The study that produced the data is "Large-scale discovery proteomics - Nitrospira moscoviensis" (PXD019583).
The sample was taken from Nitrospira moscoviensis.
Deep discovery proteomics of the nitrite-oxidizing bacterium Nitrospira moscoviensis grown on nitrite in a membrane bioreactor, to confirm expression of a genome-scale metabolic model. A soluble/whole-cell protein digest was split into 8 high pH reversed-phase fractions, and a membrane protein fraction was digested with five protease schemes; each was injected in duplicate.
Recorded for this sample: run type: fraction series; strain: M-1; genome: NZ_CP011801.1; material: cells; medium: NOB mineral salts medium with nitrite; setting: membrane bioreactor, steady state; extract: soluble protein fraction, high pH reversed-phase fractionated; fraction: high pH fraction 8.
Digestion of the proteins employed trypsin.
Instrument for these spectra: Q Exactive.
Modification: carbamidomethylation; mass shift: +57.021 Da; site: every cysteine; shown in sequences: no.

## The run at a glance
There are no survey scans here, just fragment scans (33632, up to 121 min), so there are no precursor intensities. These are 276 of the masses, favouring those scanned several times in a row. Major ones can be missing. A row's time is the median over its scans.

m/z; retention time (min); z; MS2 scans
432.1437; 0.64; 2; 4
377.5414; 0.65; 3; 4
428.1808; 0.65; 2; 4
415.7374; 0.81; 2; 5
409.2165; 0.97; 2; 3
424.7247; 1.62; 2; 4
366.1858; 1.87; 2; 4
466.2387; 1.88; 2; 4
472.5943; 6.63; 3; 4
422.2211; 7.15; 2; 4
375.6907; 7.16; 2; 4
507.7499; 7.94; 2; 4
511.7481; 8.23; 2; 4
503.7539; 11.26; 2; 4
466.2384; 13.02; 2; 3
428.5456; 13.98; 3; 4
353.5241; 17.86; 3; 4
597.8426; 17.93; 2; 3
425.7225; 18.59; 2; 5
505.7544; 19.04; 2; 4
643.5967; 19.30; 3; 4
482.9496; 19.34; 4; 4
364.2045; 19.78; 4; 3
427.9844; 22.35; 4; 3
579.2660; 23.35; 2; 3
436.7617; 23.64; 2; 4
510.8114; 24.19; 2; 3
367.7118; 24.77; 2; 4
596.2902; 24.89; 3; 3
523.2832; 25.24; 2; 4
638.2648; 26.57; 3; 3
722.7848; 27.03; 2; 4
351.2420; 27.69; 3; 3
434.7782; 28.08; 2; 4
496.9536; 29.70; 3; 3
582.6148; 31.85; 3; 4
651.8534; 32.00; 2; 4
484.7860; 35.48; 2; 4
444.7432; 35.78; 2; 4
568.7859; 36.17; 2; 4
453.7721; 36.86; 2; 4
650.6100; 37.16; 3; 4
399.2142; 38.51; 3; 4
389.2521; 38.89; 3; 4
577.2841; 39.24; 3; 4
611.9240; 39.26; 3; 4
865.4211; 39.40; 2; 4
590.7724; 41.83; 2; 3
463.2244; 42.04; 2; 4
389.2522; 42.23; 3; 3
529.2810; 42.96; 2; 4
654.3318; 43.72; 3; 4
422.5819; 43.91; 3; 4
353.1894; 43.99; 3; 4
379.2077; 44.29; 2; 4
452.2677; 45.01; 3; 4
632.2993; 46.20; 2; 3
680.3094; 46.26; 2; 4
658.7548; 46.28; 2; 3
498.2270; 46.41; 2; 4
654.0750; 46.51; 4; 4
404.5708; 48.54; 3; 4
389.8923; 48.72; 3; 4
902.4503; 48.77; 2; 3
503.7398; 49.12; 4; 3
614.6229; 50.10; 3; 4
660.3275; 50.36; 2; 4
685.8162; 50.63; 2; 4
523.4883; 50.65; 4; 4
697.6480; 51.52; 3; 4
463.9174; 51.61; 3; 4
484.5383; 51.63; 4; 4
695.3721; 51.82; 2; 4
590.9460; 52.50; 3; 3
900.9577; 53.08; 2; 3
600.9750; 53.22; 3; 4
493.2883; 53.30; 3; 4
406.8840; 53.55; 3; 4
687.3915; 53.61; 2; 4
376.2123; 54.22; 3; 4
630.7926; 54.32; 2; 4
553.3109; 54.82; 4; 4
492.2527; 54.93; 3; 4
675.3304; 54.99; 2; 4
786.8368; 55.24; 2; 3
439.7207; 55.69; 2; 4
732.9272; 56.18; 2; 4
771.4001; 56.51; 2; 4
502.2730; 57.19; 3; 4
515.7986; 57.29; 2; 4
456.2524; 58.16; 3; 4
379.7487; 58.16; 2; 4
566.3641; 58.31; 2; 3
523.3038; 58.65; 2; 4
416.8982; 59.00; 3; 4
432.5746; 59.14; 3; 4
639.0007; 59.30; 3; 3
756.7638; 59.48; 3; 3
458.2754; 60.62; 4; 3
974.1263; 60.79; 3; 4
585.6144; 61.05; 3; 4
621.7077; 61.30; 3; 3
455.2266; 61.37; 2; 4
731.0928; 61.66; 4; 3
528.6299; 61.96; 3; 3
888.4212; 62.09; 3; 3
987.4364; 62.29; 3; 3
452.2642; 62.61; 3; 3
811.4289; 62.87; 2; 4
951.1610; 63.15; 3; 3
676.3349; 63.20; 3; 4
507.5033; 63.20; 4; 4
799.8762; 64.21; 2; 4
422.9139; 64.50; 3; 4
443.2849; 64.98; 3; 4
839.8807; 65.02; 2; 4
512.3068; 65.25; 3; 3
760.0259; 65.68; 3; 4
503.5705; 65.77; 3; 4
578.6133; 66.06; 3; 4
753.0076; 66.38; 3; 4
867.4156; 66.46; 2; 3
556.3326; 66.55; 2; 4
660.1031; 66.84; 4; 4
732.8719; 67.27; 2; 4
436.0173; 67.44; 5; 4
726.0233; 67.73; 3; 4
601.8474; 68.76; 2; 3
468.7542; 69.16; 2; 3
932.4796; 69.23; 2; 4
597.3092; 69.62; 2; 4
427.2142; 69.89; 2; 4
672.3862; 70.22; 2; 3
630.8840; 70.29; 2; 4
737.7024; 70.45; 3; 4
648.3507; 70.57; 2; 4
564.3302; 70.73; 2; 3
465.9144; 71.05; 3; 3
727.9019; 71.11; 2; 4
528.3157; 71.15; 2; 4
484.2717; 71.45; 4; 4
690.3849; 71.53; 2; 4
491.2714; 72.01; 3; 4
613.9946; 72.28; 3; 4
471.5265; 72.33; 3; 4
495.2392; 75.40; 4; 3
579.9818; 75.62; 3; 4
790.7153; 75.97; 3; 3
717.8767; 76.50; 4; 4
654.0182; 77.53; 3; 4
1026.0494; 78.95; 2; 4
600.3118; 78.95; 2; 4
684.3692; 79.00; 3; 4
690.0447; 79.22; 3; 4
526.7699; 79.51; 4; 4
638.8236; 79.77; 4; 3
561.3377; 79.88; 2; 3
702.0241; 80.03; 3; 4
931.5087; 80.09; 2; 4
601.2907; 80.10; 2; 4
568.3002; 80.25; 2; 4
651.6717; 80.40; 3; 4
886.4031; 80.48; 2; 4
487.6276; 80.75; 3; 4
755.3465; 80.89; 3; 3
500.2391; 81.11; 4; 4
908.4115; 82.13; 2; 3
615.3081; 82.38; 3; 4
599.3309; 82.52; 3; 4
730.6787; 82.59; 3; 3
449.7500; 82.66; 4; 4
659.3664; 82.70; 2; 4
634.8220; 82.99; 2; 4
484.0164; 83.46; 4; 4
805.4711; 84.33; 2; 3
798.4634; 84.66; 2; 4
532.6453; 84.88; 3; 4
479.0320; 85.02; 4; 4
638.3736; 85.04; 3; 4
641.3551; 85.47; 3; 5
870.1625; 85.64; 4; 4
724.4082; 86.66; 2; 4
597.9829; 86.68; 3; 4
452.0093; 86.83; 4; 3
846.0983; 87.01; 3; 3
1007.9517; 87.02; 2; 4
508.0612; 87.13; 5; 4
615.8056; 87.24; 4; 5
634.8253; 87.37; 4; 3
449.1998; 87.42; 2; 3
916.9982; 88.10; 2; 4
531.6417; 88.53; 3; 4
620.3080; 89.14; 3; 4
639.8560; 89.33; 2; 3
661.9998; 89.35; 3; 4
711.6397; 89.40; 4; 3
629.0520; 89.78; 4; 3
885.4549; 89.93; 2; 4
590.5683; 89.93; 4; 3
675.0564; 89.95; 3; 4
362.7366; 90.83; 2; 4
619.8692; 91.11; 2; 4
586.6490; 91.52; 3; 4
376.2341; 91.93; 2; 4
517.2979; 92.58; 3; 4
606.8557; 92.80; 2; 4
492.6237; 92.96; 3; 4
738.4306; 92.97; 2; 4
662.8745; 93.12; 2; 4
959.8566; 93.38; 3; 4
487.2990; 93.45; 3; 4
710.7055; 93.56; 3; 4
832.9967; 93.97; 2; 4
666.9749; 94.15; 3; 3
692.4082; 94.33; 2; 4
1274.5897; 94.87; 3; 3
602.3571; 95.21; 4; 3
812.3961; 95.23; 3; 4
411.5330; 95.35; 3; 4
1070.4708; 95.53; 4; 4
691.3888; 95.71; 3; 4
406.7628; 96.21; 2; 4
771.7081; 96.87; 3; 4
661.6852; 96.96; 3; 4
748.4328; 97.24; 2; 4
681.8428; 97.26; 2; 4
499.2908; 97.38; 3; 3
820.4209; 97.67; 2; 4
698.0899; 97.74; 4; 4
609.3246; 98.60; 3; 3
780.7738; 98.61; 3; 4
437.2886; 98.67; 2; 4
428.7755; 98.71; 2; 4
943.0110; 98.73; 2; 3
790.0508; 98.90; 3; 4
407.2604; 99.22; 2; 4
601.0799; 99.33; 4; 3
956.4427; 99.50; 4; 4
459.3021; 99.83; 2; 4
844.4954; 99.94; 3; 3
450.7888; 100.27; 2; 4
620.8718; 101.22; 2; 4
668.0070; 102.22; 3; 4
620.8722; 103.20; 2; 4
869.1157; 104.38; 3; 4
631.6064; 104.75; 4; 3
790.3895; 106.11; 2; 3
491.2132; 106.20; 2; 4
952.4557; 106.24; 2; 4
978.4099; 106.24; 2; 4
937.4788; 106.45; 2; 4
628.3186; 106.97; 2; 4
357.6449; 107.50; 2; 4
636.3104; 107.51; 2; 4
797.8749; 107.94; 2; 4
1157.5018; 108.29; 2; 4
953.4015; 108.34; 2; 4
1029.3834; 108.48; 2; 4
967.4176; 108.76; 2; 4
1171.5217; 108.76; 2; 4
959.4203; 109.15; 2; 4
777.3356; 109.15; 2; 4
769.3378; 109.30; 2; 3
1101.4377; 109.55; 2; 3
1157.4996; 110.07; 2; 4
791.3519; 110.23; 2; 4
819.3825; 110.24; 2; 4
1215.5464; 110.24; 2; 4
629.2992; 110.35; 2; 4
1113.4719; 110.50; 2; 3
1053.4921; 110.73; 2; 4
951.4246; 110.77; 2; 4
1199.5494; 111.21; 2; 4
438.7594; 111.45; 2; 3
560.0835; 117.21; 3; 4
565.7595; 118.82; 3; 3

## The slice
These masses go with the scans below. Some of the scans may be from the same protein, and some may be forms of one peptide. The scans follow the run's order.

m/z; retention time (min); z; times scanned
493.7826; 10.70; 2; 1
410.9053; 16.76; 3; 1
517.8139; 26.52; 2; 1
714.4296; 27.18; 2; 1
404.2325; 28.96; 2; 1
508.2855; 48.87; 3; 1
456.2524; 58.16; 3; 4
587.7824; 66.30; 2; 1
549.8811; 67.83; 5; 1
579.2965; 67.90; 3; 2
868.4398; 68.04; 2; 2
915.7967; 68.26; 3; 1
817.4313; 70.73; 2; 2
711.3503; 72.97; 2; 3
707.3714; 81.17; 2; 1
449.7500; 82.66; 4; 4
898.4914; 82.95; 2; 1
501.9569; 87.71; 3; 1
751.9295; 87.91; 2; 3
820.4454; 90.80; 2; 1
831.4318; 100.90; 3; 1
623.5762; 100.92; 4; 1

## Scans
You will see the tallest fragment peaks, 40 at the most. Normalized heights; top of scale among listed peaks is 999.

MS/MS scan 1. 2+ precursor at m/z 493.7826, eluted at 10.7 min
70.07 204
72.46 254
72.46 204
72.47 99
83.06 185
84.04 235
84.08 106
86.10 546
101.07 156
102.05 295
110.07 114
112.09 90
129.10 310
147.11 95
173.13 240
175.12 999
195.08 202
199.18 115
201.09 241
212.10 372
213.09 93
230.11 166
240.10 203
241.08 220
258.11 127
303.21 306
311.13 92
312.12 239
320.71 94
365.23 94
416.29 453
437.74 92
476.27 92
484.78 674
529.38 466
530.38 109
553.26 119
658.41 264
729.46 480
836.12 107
Assignment: QEAEIIKR
Confidence: high
From: ATP citrate lyase, alpha subunit (aclA, A0A0K2G940)
What each peak is: 175.12 -> y1+ +R, 303.21 -> y2+ +K, 416.29 -> y3+ +I, 529.38 -> y4+ +I, 658.41 -> y5+ +E, 729.46 -> y6+ +A, 365.23 -> y6++, 258.11 -> b2+ +QE, 320.71 -> y5-H2O++, 240.10 -> b2-H2O+, 241.08 -> b2-NH3+, 311.13 -> b3-H2O+, 312.12 -> b3-NH3+, 553.26 -> b5-H2O+, 101.07 -> a1+, 230.11 -> a2+, 484.78 -> precursor-H2O++, 201.09 -> internal-EA, 84.04 -> imm E-H2O, 84.08 -> imm K-NH3, 86.10 -> imm L/I, 102.05 -> imm E, 112.09 -> imm R-NH3

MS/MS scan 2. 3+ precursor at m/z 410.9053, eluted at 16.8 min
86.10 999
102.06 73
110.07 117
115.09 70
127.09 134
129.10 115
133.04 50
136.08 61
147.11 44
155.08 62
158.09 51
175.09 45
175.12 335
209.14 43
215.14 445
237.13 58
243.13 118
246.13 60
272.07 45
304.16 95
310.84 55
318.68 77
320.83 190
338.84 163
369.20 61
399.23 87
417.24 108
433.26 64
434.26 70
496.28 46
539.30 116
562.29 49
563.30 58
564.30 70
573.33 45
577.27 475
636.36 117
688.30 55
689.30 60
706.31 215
Assignment: KNVGPVPGIGHR
Confidence: high
From: ATP citrate lyase, alpha subunit (aclA, A0A0K2G940)
What each peak is: 175.12 -> y1+ +R, 369.20 -> y3+ +GH, 539.30 -> y5+ +GI, 636.36 -> y6+ +P, 318.68 -> y6++, 399.23 -> b4+, 496.28 -> b5+ +P, 158.09 -> y1-NH3+, 86.10 -> imm L/I, 110.07 -> imm H

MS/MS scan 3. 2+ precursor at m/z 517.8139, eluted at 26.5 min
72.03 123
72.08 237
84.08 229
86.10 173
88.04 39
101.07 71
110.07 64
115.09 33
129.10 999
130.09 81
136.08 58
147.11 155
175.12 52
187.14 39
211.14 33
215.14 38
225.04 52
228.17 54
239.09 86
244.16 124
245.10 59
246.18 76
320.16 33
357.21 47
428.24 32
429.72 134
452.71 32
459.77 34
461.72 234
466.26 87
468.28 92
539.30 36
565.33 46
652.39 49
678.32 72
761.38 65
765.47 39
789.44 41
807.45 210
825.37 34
Assignment: VKELVGYVK
Confidence: high
From: ATP citrate lyase, alpha subunit (aclA, A0A0K2G940)
What each peak is: 147.11 -> y1+ +K, 246.18 -> y2+ +V, 466.26 -> y4+ +GY, 565.33 -> y5+ +V, 807.45 -> y7+ +EL, 468.28 -> y8++ +K, 228.17 -> b2+ +VK, 357.21 -> b3+ +E, 789.44 -> b7+, 129.10 -> y1-H2O+, 130.09 -> y1-NH3+, 459.77 -> y8-NH3++, 211.14 -> b2-NH3+, 320.16 -> internal-VGY, 72.08 -> imm V, 84.08 -> imm K-NH3, 86.10 -> imm L/I, 136.08 -> imm Y

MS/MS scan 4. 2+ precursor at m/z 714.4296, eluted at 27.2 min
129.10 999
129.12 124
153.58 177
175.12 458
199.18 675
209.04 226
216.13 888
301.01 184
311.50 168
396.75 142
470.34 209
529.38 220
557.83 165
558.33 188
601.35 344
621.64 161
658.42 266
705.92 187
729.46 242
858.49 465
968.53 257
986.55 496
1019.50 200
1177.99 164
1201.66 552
Compared with scan 1, the neutral mass is about 441.29 Da heavier. Recurring here: scan 1's y1+, y4+, y5+ and y6+.
Assignment: LISKQEAEIIKR
Confidence: high
From: ATP citrate lyase, alpha subunit (aclA, A0A0K2G940)
What each peak is: 175.12 -> y1+ +R, 529.38 -> y4+ +IIK, 658.42 -> y5+ +E, 729.46 -> y6+ +A, 858.49 -> y7+ +E, 986.55 -> y8+ +Q, 557.83 -> y9++ +K, 601.35 -> y10++ +S, 199.18 -> a2+, 705.92 -> precursor-NH3++, 216.13 -> internal-SK, 558.33 -> y9++ M+1

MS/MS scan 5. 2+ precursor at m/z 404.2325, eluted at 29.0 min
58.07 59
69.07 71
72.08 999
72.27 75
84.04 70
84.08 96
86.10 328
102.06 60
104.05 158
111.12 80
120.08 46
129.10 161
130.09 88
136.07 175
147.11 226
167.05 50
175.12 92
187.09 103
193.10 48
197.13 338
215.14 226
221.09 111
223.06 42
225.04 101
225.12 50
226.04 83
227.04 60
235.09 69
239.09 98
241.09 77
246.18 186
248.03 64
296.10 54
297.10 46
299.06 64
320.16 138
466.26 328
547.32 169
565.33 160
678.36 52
Against scan 3, this peptide measures about 227.16 Da lighter. Recurring here: that scan's y1+, y2+, y4+ and y5+.
Assignment: ELVGYVK
Confidence: high
From: ATP citrate lyase, alpha subunit (aclA, A0A0K2G940)
What each peak is: 147.11 -> y1+ +K, 246.18 -> y2+ +V, 466.26 -> y4+ +GY, 565.33 -> y5+ +V, 129.10 -> y1-H2O+, 130.09 -> y1-NH3+, 225.12 -> b2-H2O+, 102.06 -> a1+, 215.14 -> a2+, 193.10 -> internal-GY-CO, 221.09 -> internal-GY, 320.16 -> internal-VGY, 72.08 -> imm V, 84.04 -> imm E-H2O, 84.08 -> imm K-NH3, 86.10 -> imm L/I, 136.07 -> imm Y

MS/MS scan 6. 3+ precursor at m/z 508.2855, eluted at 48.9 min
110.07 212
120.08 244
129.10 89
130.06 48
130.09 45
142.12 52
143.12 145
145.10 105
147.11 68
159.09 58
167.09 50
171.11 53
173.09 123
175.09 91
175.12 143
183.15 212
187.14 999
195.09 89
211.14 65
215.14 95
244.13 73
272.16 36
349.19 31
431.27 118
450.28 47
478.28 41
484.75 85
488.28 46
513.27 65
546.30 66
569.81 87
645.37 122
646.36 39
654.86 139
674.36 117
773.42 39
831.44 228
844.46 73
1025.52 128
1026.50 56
Assignment: TIGLIGHWVDQKR
Confidence: high
From: ATP citrate lyase, alpha subunit (aclA, A0A0K2G940)
What each peak is: 175.12 -> y1+ +R, 431.27 -> y3+ +QK, 546.30 -> y4+ +D, 645.37 -> y5+ +V, 831.44 -> y6+ +W, 484.75 -> y7++ +H, 1025.52 -> y8+ +G, 513.27 -> y8++, 569.81 -> y9++ +I, 654.86 -> y11++ +GL, 215.14 -> b2+ +TI, 272.16 -> b3+ +G, 187.14 -> a2+, 143.12 -> internal-IG-CO, 167.09 -> internal-GH-CO, 171.11 -> internal-IG, 195.09 -> internal-GH, 110.07 -> imm H, 159.09 -> imm W
Another precursor seems to contribute: TAAVWALER, 2+, precursor 508.78. Ions: 173.09 -> b2+, 244.13 -> b3+, 488.28 -> y4+, 674.36 -> y5+, 844.46 -> y7+

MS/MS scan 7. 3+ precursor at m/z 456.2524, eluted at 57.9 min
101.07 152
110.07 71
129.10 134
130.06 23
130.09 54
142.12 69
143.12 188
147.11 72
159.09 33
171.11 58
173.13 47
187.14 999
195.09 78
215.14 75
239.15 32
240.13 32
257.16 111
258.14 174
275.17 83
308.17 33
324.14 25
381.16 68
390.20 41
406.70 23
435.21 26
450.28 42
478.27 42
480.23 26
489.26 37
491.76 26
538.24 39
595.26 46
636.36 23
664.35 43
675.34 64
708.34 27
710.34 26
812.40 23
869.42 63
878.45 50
Against scan 6, the neutral mass is about 156.10 Da lighter. The peaks in common include that scan's b2+. Moved by the same mass, divided by the ion's charge: that scan's y3+ to 275.17 (y2+ here), y4+ to 390.20 (y3+ here), y5+ to 489.26 (y4+ here), y6+ to 675.34 (y5+ here), y7++ to 406.70 (y6++ here).
Assignment: TIGLIGHWVDQK
Confidence: high
From: ATP citrate lyase, alpha subunit (aclA, A0A0K2G940)
What each peak is: 147.11 -> y1+ +K, 275.17 -> y2+ +Q, 390.20 -> y3+ +D, 489.26 -> y4+ +V, 675.34 -> y5+ +W, 812.40 -> y6+ +H, 406.70 -> y6++, 869.42 -> y7+ +G, 435.21 -> y7++, 491.76 -> y8++ +I, 215.14 -> b2+ +TI, 129.10 -> y1-H2O+, 130.09 -> y1-NH3+, 257.16 -> y2-H2O+, 258.14 -> y2-NH3+, 187.14 -> a2+, 143.12 -> internal-IG-CO, 171.11 -> internal-IG, 195.09 -> internal-GH, 308.17 -> internal-IGH, 324.14 -> internal-HW, 381.16 -> internal-GHW, 480.23 -> internal-GHWV, 538.24 -> internal-HWVD, 101.07 -> imm Q, 110.07 -> imm H, 159.09 -> imm W

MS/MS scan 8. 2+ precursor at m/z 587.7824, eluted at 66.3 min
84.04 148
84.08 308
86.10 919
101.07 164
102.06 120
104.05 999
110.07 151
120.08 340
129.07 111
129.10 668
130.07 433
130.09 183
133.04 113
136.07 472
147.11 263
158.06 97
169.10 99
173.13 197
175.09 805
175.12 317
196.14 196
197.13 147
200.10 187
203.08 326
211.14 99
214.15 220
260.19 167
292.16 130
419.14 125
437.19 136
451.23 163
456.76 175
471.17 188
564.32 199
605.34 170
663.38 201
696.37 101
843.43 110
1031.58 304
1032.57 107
Assignment: MAEFCYLIK
Confidence: high
From: ATP citrate lyase, alpha subunit (aclA, A0A0K2G940)
What each peak is: 147.11 -> y1+ +K, 260.19 -> y2+ +I, 696.37 -> y5+ +CYL, 203.08 -> b2+ +MA, 129.10 -> y1-H2O+, 130.09 -> y1-NH3+, 175.09 -> a2+, 437.19 -> internal-CYL, 471.17 -> internal-FCY, 84.04 -> imm E-H2O, 84.08 -> imm K-NH3, 86.10 -> imm L/I, 102.06 -> imm E, 104.05 -> imm M, 120.08 -> imm F, 133.04 -> imm C(cam), 136.07 -> imm Y
Another precursor seems to contribute: QIAQYKPASLVLFER, 3+, precursor 588.33. Ions: 175.12 -> y1+, 451.23 -> y3+, 564.32 -> y4+, 663.38 -> y5+, 1031.58 -> y9+

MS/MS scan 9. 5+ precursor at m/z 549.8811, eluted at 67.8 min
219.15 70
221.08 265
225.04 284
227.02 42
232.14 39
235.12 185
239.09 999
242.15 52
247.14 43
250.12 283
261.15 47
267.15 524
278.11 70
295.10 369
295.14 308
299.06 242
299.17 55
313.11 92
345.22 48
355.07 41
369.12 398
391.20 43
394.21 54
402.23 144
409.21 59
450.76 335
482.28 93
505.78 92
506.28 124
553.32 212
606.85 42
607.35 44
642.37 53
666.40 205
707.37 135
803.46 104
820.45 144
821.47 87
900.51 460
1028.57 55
Assignment: FFVAQDDSHSAGSLAALQPHLAHLGR
Confidence: fairly high
From: Valine--tRNA ligase (valS, A0A0K2GDE5)
What each peak is: 232.14 -> y2+ +GR, 345.22 -> y3+ +L, 482.28 -> y4+ +H, 553.32 -> y5+ +A, 666.40 -> y6+ +L, 803.46 -> y7+ +H, 402.23 -> y7++, 900.51 -> y8+ +P, 450.76 -> y8++, 1028.57 -> y9+ +Q, 606.85 -> y11++ +AL, 642.37 -> y12++ +A, 295.14 -> b2+ +FF, 394.21 -> b3+ +V, 506.28 -> y9-NH3++, 267.15 -> a2+, 219.15 -> internal-FV-CO, 235.12 -> internal-PH, 242.15 -> internal-LQ, 247.14 -> internal-FV, 299.17 -> internal-VAQ, 607.35 -> y11++ M+1

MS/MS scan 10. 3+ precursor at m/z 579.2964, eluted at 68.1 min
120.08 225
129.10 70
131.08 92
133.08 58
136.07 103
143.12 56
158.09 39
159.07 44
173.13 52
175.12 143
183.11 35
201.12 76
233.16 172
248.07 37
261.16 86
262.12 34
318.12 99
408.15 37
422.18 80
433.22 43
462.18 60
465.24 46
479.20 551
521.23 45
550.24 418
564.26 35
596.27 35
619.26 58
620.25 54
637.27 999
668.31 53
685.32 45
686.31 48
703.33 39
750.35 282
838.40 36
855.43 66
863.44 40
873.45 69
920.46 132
Assignment: IFNGPSSIGIISAGSCR
Confidence: high
From: ATP citrate lyase, alpha subunit (aclA, A0A0K2G940)
What each peak is: 175.12 -> y1+ +R, 422.18 -> y3+ +SC, 479.20 -> y4+ +G, 550.24 -> y5+ +A, 637.27 -> y6+ +S, 750.35 -> y7+ +I, 863.44 -> y8+ +I, 920.46 -> y9+ +G, 261.16 -> b2+ +IF, 703.33 -> b7+, 873.45 -> b9+ +IG, 158.09 -> y1-NH3+, 318.12 -> y2-NH3+, 462.18 -> y4-NH3+, 619.26 -> y6-H2O+, 620.25 -> y6-NH3+, 685.32 -> b7-H2O+, 686.31 -> b7-NH3+, 855.43 -> b9-H2O+, 233.16 -> a2+, 131.08 -> internal-SA-CO, 159.07 -> internal-SA, 173.13 -> internal-SI-CO, 183.11 -> internal-SI-H2O, 201.12 -> internal-SI, 248.07 -> internal-SC, 262.12 -> internal-FN, 120.08 -> imm F

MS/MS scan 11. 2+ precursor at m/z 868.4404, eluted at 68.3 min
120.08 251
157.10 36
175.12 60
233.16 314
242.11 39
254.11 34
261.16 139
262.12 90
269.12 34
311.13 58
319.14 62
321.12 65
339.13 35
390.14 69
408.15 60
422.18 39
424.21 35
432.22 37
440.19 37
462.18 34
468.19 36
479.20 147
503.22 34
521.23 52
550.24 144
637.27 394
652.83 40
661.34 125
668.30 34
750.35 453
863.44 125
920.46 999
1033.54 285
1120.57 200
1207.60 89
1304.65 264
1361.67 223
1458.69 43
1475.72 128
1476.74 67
Same neutral mass as scan 10, in a different charge state and at about the same time. Shared peaks include that scan's y1+, y3+, y4+, y5+, y6+, y7+, y8+ and y9+.
Assignment: IFNGPSSIGIISAGSCR
Confidence: high
From: ATP citrate lyase, alpha subunit (aclA, A0A0K2G940)
What each peak is: 175.12 -> y1+ +R, 422.18 -> y3+ +SC, 479.20 -> y4+ +G, 550.24 -> y5+ +A, 637.27 -> y6+ +S, 750.35 -> y7+ +I, 863.44 -> y8+ +I, 920.46 -> y9+ +G, 1033.54 -> y10+ +I, 1120.57 -> y11+ +S, 1207.60 -> y12+ +S, 1304.65 -> y13+ +P, 652.83 -> y13++, 1361.67 -> y14+ +G, 1475.72 -> y15+ +N, 261.16 -> b2+ +IF, 432.22 -> b4+ +NG, 462.18 -> y4-NH3+, 1458.69 -> y15-NH3+, 233.16 -> a2+, 242.11 -> internal-GPS, 262.12 -> internal-FN, 269.12 -> internal-NGP, 319.14 -> internal-FNG, 120.08 -> imm F

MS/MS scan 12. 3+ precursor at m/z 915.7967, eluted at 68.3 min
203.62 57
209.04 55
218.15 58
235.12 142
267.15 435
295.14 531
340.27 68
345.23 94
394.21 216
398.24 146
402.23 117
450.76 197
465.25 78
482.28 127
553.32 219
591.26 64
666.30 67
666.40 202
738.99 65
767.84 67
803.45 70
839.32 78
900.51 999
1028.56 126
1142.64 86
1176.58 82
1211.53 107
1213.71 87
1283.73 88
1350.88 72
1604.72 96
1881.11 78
The same neutral mass as scan 9, in a different charge state and at about the same time. Recurring here: that scan's y4+, y5+, y6+, y7+, y7++, y8+, y8++ and y9+.
Assignment: FFVAQDDSHSAGSLAALQPHLAHLGR
Confidence: fairly high
From: Valine--tRNA ligase (valS, A0A0K2GDE5)
What each peak is: 345.23 -> y3+ +LGR, 482.28 -> y4+ +H, 553.32 -> y5+ +A, 666.40 -> y6+ +L, 803.45 -> y7+ +H, 402.23 -> y7++, 900.51 -> y8+ +P, 450.76 -> y8++, 1028.56 -> y9+ +Q, 1283.73 -> y12+ +AAL, 1176.58 -> y23++, 295.14 -> b2+ +FF, 394.21 -> b3+ +V, 465.25 -> b4+ +A, 1604.72 -> b16+, 267.15 -> a2+, 235.12 -> internal-PH

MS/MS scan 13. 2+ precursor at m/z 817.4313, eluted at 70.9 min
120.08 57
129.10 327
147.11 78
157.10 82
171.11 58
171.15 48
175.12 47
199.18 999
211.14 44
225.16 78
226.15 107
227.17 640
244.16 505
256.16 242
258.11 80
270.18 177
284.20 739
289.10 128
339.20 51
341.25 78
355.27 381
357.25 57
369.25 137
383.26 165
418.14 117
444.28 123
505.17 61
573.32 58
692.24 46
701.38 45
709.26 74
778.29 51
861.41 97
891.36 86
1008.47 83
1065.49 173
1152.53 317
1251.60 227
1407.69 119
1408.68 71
Assignment: LIGVVSGFCQESLPK
Confidence: high
From: ATP citrate lyase, alpha subunit (aclA, A0A0K2G940)
What each peak is: 147.11 -> y1+ +K, 244.16 -> y2+ +P, 357.25 -> y3+ +L, 444.28 -> y4+ +S, 573.32 -> y5+ +E, 701.38 -> y6+ +Q, 861.41 -> y7+ +C, 1008.47 -> y8+ +F, 1065.49 -> y9+ +G, 1152.53 -> y10+ +S, 1251.60 -> y11+ +V, 1407.69 -> y13+ +GV, 227.17 -> b2+ +LI, 284.20 -> b3+ +G, 383.26 -> b4+ +V, 129.10 -> y1-H2O+, 226.15 -> y2-H2O+, 199.18 -> a2+, 355.27 -> a4+, 157.10 -> internal-GV, 171.11 -> internal-IG, 211.14 -> internal-LP, 256.16 -> internal-GVV, 258.11 -> internal-QE, 270.18 -> internal-IGV, 289.10 -> internal-CQ, 369.25 -> internal-IGVV, 418.14 -> internal-CQE, 505.17 -> internal-CQES, 120.08 -> imm F

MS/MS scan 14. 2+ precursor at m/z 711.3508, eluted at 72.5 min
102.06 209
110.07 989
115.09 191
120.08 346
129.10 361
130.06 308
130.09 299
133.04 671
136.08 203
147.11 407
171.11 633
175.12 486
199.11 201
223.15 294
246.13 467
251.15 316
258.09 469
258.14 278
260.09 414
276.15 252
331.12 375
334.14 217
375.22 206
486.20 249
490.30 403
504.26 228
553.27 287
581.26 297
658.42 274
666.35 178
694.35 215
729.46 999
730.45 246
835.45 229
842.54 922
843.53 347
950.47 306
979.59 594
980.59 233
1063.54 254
Assignment: TPCLDFALEVEK
Confidence: high
From: ATP citrate lyase, alpha subunit (aclA, A0A0K2G940)
What each peak is: 147.11 -> y1+ +K, 276.15 -> y2+ +E, 375.22 -> y3+ +V, 504.26 -> y4+ +E, 835.45 -> y7+ +FAL, 950.47 -> y8+ +D, 199.11 -> b2+ +TP, 129.10 -> y1-H2O+, 130.09 -> y1-NH3+, 258.14 -> y2-H2O+, 171.11 -> a2+, 334.14 -> internal-DFA, 486.20 -> internal-PCLD, 102.06 -> imm E, 120.08 -> imm F, 133.04 -> imm C(cam)
Another precursor seems to contribute: GSDALHLASALVLR, 2+, precursor 711.90. Ions: 175.12 -> y1+, 260.09 -> b3+, 331.12 -> b4+, 581.26 -> b6+, 658.42 -> y6+, 694.35 -> b7+, 729.46 -> y7+, 842.54 -> y8+, 979.59 -> y9+

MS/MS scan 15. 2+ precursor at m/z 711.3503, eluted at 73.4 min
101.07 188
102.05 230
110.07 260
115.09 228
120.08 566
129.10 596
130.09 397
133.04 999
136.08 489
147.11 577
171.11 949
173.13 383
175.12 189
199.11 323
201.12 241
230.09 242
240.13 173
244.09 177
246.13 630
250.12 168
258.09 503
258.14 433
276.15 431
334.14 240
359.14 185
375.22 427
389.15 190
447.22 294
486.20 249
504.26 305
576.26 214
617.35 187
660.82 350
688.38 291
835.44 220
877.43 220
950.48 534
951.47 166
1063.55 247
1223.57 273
Same precursor as scan 14. The peaks in common include that scan's b2+, y1+, y2+, y3+, y4+, y7+ and y8+.
Assignment: TPCLDFALEVEK
Confidence: high
From: ATP citrate lyase, alpha subunit (aclA, A0A0K2G940)
What each peak is: 147.11 -> y1+ +K, 276.15 -> y2+ +E, 375.22 -> y3+ +V, 504.26 -> y4+ +E, 617.35 -> y5+ +L, 688.38 -> y6+ +A, 835.44 -> y7+ +F, 950.48 -> y8+ +D, 1063.55 -> y9+ +L, 1223.57 -> y10+ +C, 660.82 -> y11++ +P, 199.11 -> b2+ +TP, 359.14 -> b3+ +C, 129.10 -> y1-H2O+, 130.09 -> y1-NH3+, 258.14 -> y2-H2O+, 171.11 -> a2+, 230.09 -> internal-PC-CO, 258.09 -> internal-PC, 334.14 -> internal-DFA, 389.15 -> internal-CLD, 447.22 -> internal-LDFA, 486.20 -> internal-PCLD, 102.05 -> imm E, 120.08 -> imm F, 133.04 -> imm C(cam)

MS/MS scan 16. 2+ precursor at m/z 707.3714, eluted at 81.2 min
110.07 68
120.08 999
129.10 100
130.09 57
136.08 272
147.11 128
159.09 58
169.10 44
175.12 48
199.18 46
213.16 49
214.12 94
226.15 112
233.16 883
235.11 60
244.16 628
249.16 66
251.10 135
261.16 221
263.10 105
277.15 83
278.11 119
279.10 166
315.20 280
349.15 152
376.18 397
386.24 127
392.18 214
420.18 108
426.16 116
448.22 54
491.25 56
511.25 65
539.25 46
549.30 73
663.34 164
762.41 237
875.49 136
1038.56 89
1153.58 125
Assignment: LFDYLVNYAAPK
Confidence: high
From: ATP citrate lyase, alpha subunit (aclA, A0A0K2G940)
What each peak is: 147.11 -> y1+ +K, 244.16 -> y2+ +P, 315.20 -> y3+ +A, 386.24 -> y4+ +A, 549.30 -> y5+ +Y, 663.34 -> y6+ +N, 762.41 -> y7+ +V, 875.49 -> y8+ +L, 1038.56 -> y9+ +Y, 1153.58 -> y10+ +D, 261.16 -> b2+ +LF, 376.18 -> b3+ +D, 539.25 -> b4+ +Y, 129.10 -> y1-H2O+, 130.09 -> y1-NH3+, 226.15 -> y2-H2O+, 233.16 -> a2+, 511.25 -> a4+, 169.10 -> internal-AP, 213.16 -> internal-LV, 214.12 -> internal-VN, 235.11 -> internal-YA, 249.16 -> internal-YL-CO, 251.10 -> internal-DY-CO, 263.10 -> internal-FD, 277.15 -> internal-YL, 278.11 -> internal-NY, 279.10 -> internal-DY, 349.15 -> internal-NYA, 392.18 -> internal-DYL, 420.18 -> internal-NYAA, 426.16 -> internal-FDY, 448.22 -> internal-VNYA, 120.08 -> imm F, 136.08 -> imm Y

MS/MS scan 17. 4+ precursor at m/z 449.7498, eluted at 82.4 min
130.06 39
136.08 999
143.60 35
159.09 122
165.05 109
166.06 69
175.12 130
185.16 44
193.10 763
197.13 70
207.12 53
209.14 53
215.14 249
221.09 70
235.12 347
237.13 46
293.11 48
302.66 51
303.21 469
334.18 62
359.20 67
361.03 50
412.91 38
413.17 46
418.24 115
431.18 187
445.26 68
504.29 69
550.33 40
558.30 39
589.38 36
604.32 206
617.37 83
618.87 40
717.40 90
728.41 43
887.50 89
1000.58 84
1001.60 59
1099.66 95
Assignment: GYEIPHVIGLLWDKR
Confidence: high
From: ATP citrate lyase, alpha subunit (aclA, A0A0K2G940)
What each peak is: 175.12 -> y1+ +R, 303.21 -> y2+ +K, 418.24 -> y3+ +D, 604.32 -> y4+ +W, 302.66 -> y4++, 717.40 -> y5+ +L, 359.20 -> y5++, 887.50 -> y7+ +GL, 1000.58 -> y8+ +I, 1099.66 -> y9+ +V, 550.33 -> y9++, 618.87 -> y10++ +H, 412.91 -> y10+++, 445.26 -> y11+++ +P, 221.09 -> b2+ +GY, 143.60 -> y2-NH3++, 193.10 -> a2+, 207.12 -> internal-PH-CO, 209.14 -> internal-HV-CO, 235.12 -> internal-PH, 237.13 -> internal-HV, 293.11 -> internal-YE, 334.18 -> internal-PHV, 504.29 -> internal-PHVIG, 617.37 -> internal-PHVIGL, 136.08 -> imm Y, 159.09 -> imm W

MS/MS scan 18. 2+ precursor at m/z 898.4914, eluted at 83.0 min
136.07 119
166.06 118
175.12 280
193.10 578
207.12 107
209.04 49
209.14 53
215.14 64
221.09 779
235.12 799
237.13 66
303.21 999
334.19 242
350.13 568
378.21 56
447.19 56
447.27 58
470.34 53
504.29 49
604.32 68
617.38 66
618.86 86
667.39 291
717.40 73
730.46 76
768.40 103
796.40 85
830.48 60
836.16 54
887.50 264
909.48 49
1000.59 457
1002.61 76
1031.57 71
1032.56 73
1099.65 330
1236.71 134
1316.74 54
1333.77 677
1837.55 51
The same neutral mass as scan 17, at another charge. Recurring here: that scan's y1+, y2+, y4+, y5+, y7+, y8+, y9+ and y10++.
Assignment: GYEIPHVIGLLWDKR
Confidence: high
From: ATP citrate lyase, alpha subunit (aclA, A0A0K2G940)
What each peak is: 175.12 -> y1+ +R, 303.21 -> y2+ +K, 604.32 -> y4+ +WD, 717.40 -> y5+ +L, 830.48 -> y6+ +L, 887.50 -> y7+ +G, 1000.59 -> y8+ +I, 1099.65 -> y9+ +V, 1236.71 -> y10+ +H, 618.86 -> y10++, 1333.77 -> y11+ +P, 667.39 -> y11++, 221.09 -> b2+ +GY, 350.13 -> b3+ +E, 796.40 -> b7+, 909.48 -> b8+ +I, 1316.74 -> y11-NH3+, 193.10 -> a2+, 768.40 -> a7+, 207.12 -> internal-PH-CO, 209.14 -> internal-HV-CO, 235.12 -> internal-PH, 237.13 -> internal-HV, 334.19 -> internal-PHV, 447.27 -> internal-IPHV, 504.29 -> internal-PHVIG, 617.38 -> internal-PHVIGL, 136.07 -> imm Y

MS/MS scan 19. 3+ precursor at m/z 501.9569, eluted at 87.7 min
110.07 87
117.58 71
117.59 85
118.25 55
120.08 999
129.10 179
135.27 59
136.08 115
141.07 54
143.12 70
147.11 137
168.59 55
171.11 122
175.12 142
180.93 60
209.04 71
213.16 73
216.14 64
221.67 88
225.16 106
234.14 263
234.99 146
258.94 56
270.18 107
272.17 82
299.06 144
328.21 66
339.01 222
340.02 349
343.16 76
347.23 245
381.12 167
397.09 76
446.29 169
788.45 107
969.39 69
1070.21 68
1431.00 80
Assignment: LGVIGGAFDNLVLSK isolated at M+1
Confidence: high
From: ATP citrate lyase, alpha subunit (aclA, A0A0K2G940)
What each peak is: 147.11 -> y1+ +K, 234.14 -> y2+ +S, 347.23 -> y3+ +L, 446.29 -> y4+ +V, 788.45 -> y7+ +DNL, 171.11 -> b2+ +LG, 270.18 -> b3+ +V, 129.10 -> y1-H2O+, 216.14 -> y2-H2O+, 328.21 -> y6-H2O++, 143.12 -> a2+, 213.16 -> internal-VI, 343.16 -> internal-DNL, 120.08 -> imm F

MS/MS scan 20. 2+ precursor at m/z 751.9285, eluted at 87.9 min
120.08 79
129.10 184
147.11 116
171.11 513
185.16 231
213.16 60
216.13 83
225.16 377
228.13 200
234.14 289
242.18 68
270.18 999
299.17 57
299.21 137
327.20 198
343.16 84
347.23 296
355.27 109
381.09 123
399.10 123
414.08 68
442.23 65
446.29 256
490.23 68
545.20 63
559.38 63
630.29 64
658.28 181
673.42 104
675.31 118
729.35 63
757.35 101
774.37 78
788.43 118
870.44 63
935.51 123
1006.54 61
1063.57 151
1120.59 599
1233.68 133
Assignment: LGVIGGAFDNLVLSK
Confidence: high
From: ATP citrate lyase, alpha subunit (aclA, A0A0K2G940)
What each peak is: 147.11 -> y1+ +K, 234.14 -> y2+ +S, 347.23 -> y3+ +L, 446.29 -> y4+ +V, 559.38 -> y5+ +L, 673.42 -> y6+ +N, 935.51 -> y8+ +FD, 1006.54 -> y9+ +A, 1063.57 -> y10+ +G, 1120.59 -> y11+ +G, 1233.68 -> y12+ +I, 171.11 -> b2+ +LG, 270.18 -> b3+ +V, 129.10 -> y1-H2O+, 216.13 -> y2-H2O+, 242.18 -> a3+, 185.16 -> internal-VI-CO, 213.16 -> internal-VI, 228.13 -> internal-NL, 299.17 -> internal-IGGA, 327.20 -> internal-NLV, 343.16 -> internal-DNL, 442.23 -> internal-DNLV, 490.23 -> internal-FDNL, 120.08 -> imm F

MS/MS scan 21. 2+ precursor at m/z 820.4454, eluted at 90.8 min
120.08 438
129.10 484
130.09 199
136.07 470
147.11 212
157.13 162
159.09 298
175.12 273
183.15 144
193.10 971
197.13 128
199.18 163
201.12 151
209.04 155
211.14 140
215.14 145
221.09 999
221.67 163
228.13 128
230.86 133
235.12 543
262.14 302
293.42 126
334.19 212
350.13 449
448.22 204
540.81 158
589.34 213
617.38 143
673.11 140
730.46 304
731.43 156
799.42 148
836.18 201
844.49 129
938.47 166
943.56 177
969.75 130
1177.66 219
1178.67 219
Relative to scan 18, the neutral mass is about 156.09 Da lighter. Shared peaks include that scan's b2+ and b3+. Shifted by that mass, divided by the ion's charge: that scan's y4+ to 448.22 (y3+ here), y8+ to 844.49 (y7+ here), y9+ to 943.56 (y8+ here), y10++ to 540.81 (y9++ here), y11+ to 1177.66 (y10+ here).
Assignment: GYEIPHVIGLLWDK
Confidence: high
From: ATP citrate lyase, alpha subunit (aclA, A0A0K2G940)
What each peak is: 147.11 -> y1+ +K, 262.14 -> y2+ +D, 448.22 -> y3+ +W, 844.49 -> y7+, 943.56 -> y8+ +V, 540.81 -> y9++ +H, 1177.66 -> y10+ +P, 589.34 -> y10++, 221.09 -> b2+ +GY, 350.13 -> b3+ +E, 129.10 -> y1-H2O+, 130.09 -> y1-NH3+, 193.10 -> a2+, 183.15 -> internal-IP-CO, 211.14 -> internal-IP, 235.12 -> internal-PH, 334.19 -> internal-PHV, 617.38 -> internal-PHVIGL, 136.07 -> imm Y, 159.09 -> imm W

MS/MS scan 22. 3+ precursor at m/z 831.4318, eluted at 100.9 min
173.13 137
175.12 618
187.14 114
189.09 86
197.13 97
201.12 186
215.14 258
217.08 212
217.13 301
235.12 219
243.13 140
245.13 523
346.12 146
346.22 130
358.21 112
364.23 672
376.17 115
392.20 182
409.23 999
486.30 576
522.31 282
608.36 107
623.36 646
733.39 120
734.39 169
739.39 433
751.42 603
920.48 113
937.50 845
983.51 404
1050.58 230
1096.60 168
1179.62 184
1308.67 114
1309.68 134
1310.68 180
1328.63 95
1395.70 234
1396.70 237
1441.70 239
Assignment: LLHPFMPFISEEIWQTLPHR isolated at M+1
Confidence: high
From: Valine--tRNA ligase (valS, A0A0K2GDE5)
What each peak is: 175.12 -> y1+ +R, 409.23 -> y3+ +PH, 522.31 -> y4+ +L, 623.36 -> y5+ +T, 751.42 -> y6+ +Q, 937.50 -> y7+ +W, 1050.58 -> y8+ +I, 1179.62 -> y9+ +E, 1308.67 -> y10+ +E, 1395.70 -> y11+ +S, 364.23 -> b3+ +LLH, 608.36 -> b5+ +PF, 739.39 -> b6+ +M, 983.51 -> b8+ +PF, 1096.60 -> b9+ +I, 1441.70 -> b12+ +SEE, 392.20 -> y3-NH3+, 734.39 -> y6-NH3+, 346.22 -> b3-H2O+, 173.13 -> internal-IS-CO, 187.14 -> internal-TL-CO, 189.09 -> internal-SE-CO, 197.13 -> internal-TL-H2O, 201.12 -> internal-IS, 215.14 -> internal-TL, 217.08 -> internal-SE, 217.13 -> internal-PF-CO, 235.12 -> internal-HP, 243.13 -> internal-EI, 245.13 -> internal-PF, 346.12 -> internal-SEE, 358.21 -> internal-PFI, 376.17 -> internal-PFM, 1309.68 -> y10+ M+1, 1310.68 -> y10+ M+2, 1396.70 -> y11+ M+1

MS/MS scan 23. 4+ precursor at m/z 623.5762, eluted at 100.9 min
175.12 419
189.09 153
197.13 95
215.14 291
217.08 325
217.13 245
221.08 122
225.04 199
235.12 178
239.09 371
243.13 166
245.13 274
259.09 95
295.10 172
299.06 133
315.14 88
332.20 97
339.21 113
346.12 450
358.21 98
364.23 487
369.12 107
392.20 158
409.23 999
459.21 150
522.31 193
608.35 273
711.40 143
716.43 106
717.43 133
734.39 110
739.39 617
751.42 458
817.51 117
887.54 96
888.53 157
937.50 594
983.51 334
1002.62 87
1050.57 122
Assignment: LLHPFMPFISEEIWQTLPHR
Confidence: high
From: Valine--tRNA ligase (valS, A0A0K2GDE5)
What each peak is: 175.12 -> y1+ +R, 409.23 -> y3+ +PH, 522.31 -> y4+ +L, 751.42 -> y6+ +QT, 937.50 -> y7+ +W, 1050.57 -> y8+ +I, 364.23 -> b3+ +LLH, 608.35 -> b5+ +PF, 739.39 -> b6+ +M, 983.51 -> b8+ +PF, 392.20 -> y3-NH3+, 734.39 -> y6-NH3+, 711.40 -> a6+, 189.09 -> internal-SE-CO, 197.13 -> internal-TL-H2O, 215.14 -> internal-TL, 217.08 -> internal-SE, 217.13 -> internal-PF-CO, 235.12 -> internal-HP, 243.13 -> internal-EI, 245.13 -> internal-PF, 259.09 -> internal-EE, 315.14 -> internal-WQ, 346.12 -> internal-SEE, 358.21 -> internal-PFI, 459.21 -> internal-ISEE

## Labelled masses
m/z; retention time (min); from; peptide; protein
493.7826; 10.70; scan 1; QEAEIIKR; aclA
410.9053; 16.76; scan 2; KNVGPVPGIGHR; aclA
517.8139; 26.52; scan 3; VKELVGYVK; aclA
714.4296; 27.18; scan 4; LISKQEAEIIKR; aclA
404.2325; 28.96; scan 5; ELVGYVK; aclA
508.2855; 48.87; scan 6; TIGLIGHWVDQKR; aclA
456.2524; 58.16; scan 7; TIGLIGHWVDQK; aclA
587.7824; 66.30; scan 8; MAEFCYLIK; aclA
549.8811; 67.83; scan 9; FFVAQDDSHSAGSLAALQPHLAHLGR; valS
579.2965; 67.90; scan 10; IFNGPSSIGIISAGSCR; aclA
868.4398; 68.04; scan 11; IFNGPSSIGIISAGSCR; aclA
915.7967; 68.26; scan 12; FFVAQDDSHSAGSLAALQPHLAHLGR; valS
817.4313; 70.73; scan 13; LIGVVSGFCQESLPK; aclA
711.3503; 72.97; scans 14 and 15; TPCLDFALEVEK; aclA
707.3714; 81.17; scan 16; LFDYLVNYAAPK; aclA
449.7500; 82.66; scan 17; GYEIPHVIGLLWDKR; aclA
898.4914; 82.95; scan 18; GYEIPHVIGLLWDKR; aclA
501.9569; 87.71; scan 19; LGVIGGAFDNLVLSK isolated at M+1; aclA
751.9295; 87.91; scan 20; LGVIGGAFDNLVLSK; aclA
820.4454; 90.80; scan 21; GYEIPHVIGLLWDK; aclA
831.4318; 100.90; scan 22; LLHPFMPFISEEIWQTLPHR isolated at M+1; valS
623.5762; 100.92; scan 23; LLHPFMPFISEEIWQTLPHR; valS

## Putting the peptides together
- Scans 1, 2, 3, 4, 5, 6, 7, 8, 10, 11, 13, 14, 15, 16, 17, 18, 19, 20 and 21: 15 peptides of ATP citrate lyase, alpha subunit (aclA, A0A0K2G940). These scans cover residues 26-34, 132-163, 253-267, 381-407, 480-491, 502-510, 516-527, 567-579 and 587-598 of its 606 residues.
- Scans 9, 12, 22 and 23: 2 peptides of Valine--tRNA ligase (valS, A0A0K2GDE5). These scans cover residues 712-731 and 783-808 of its 913 residues.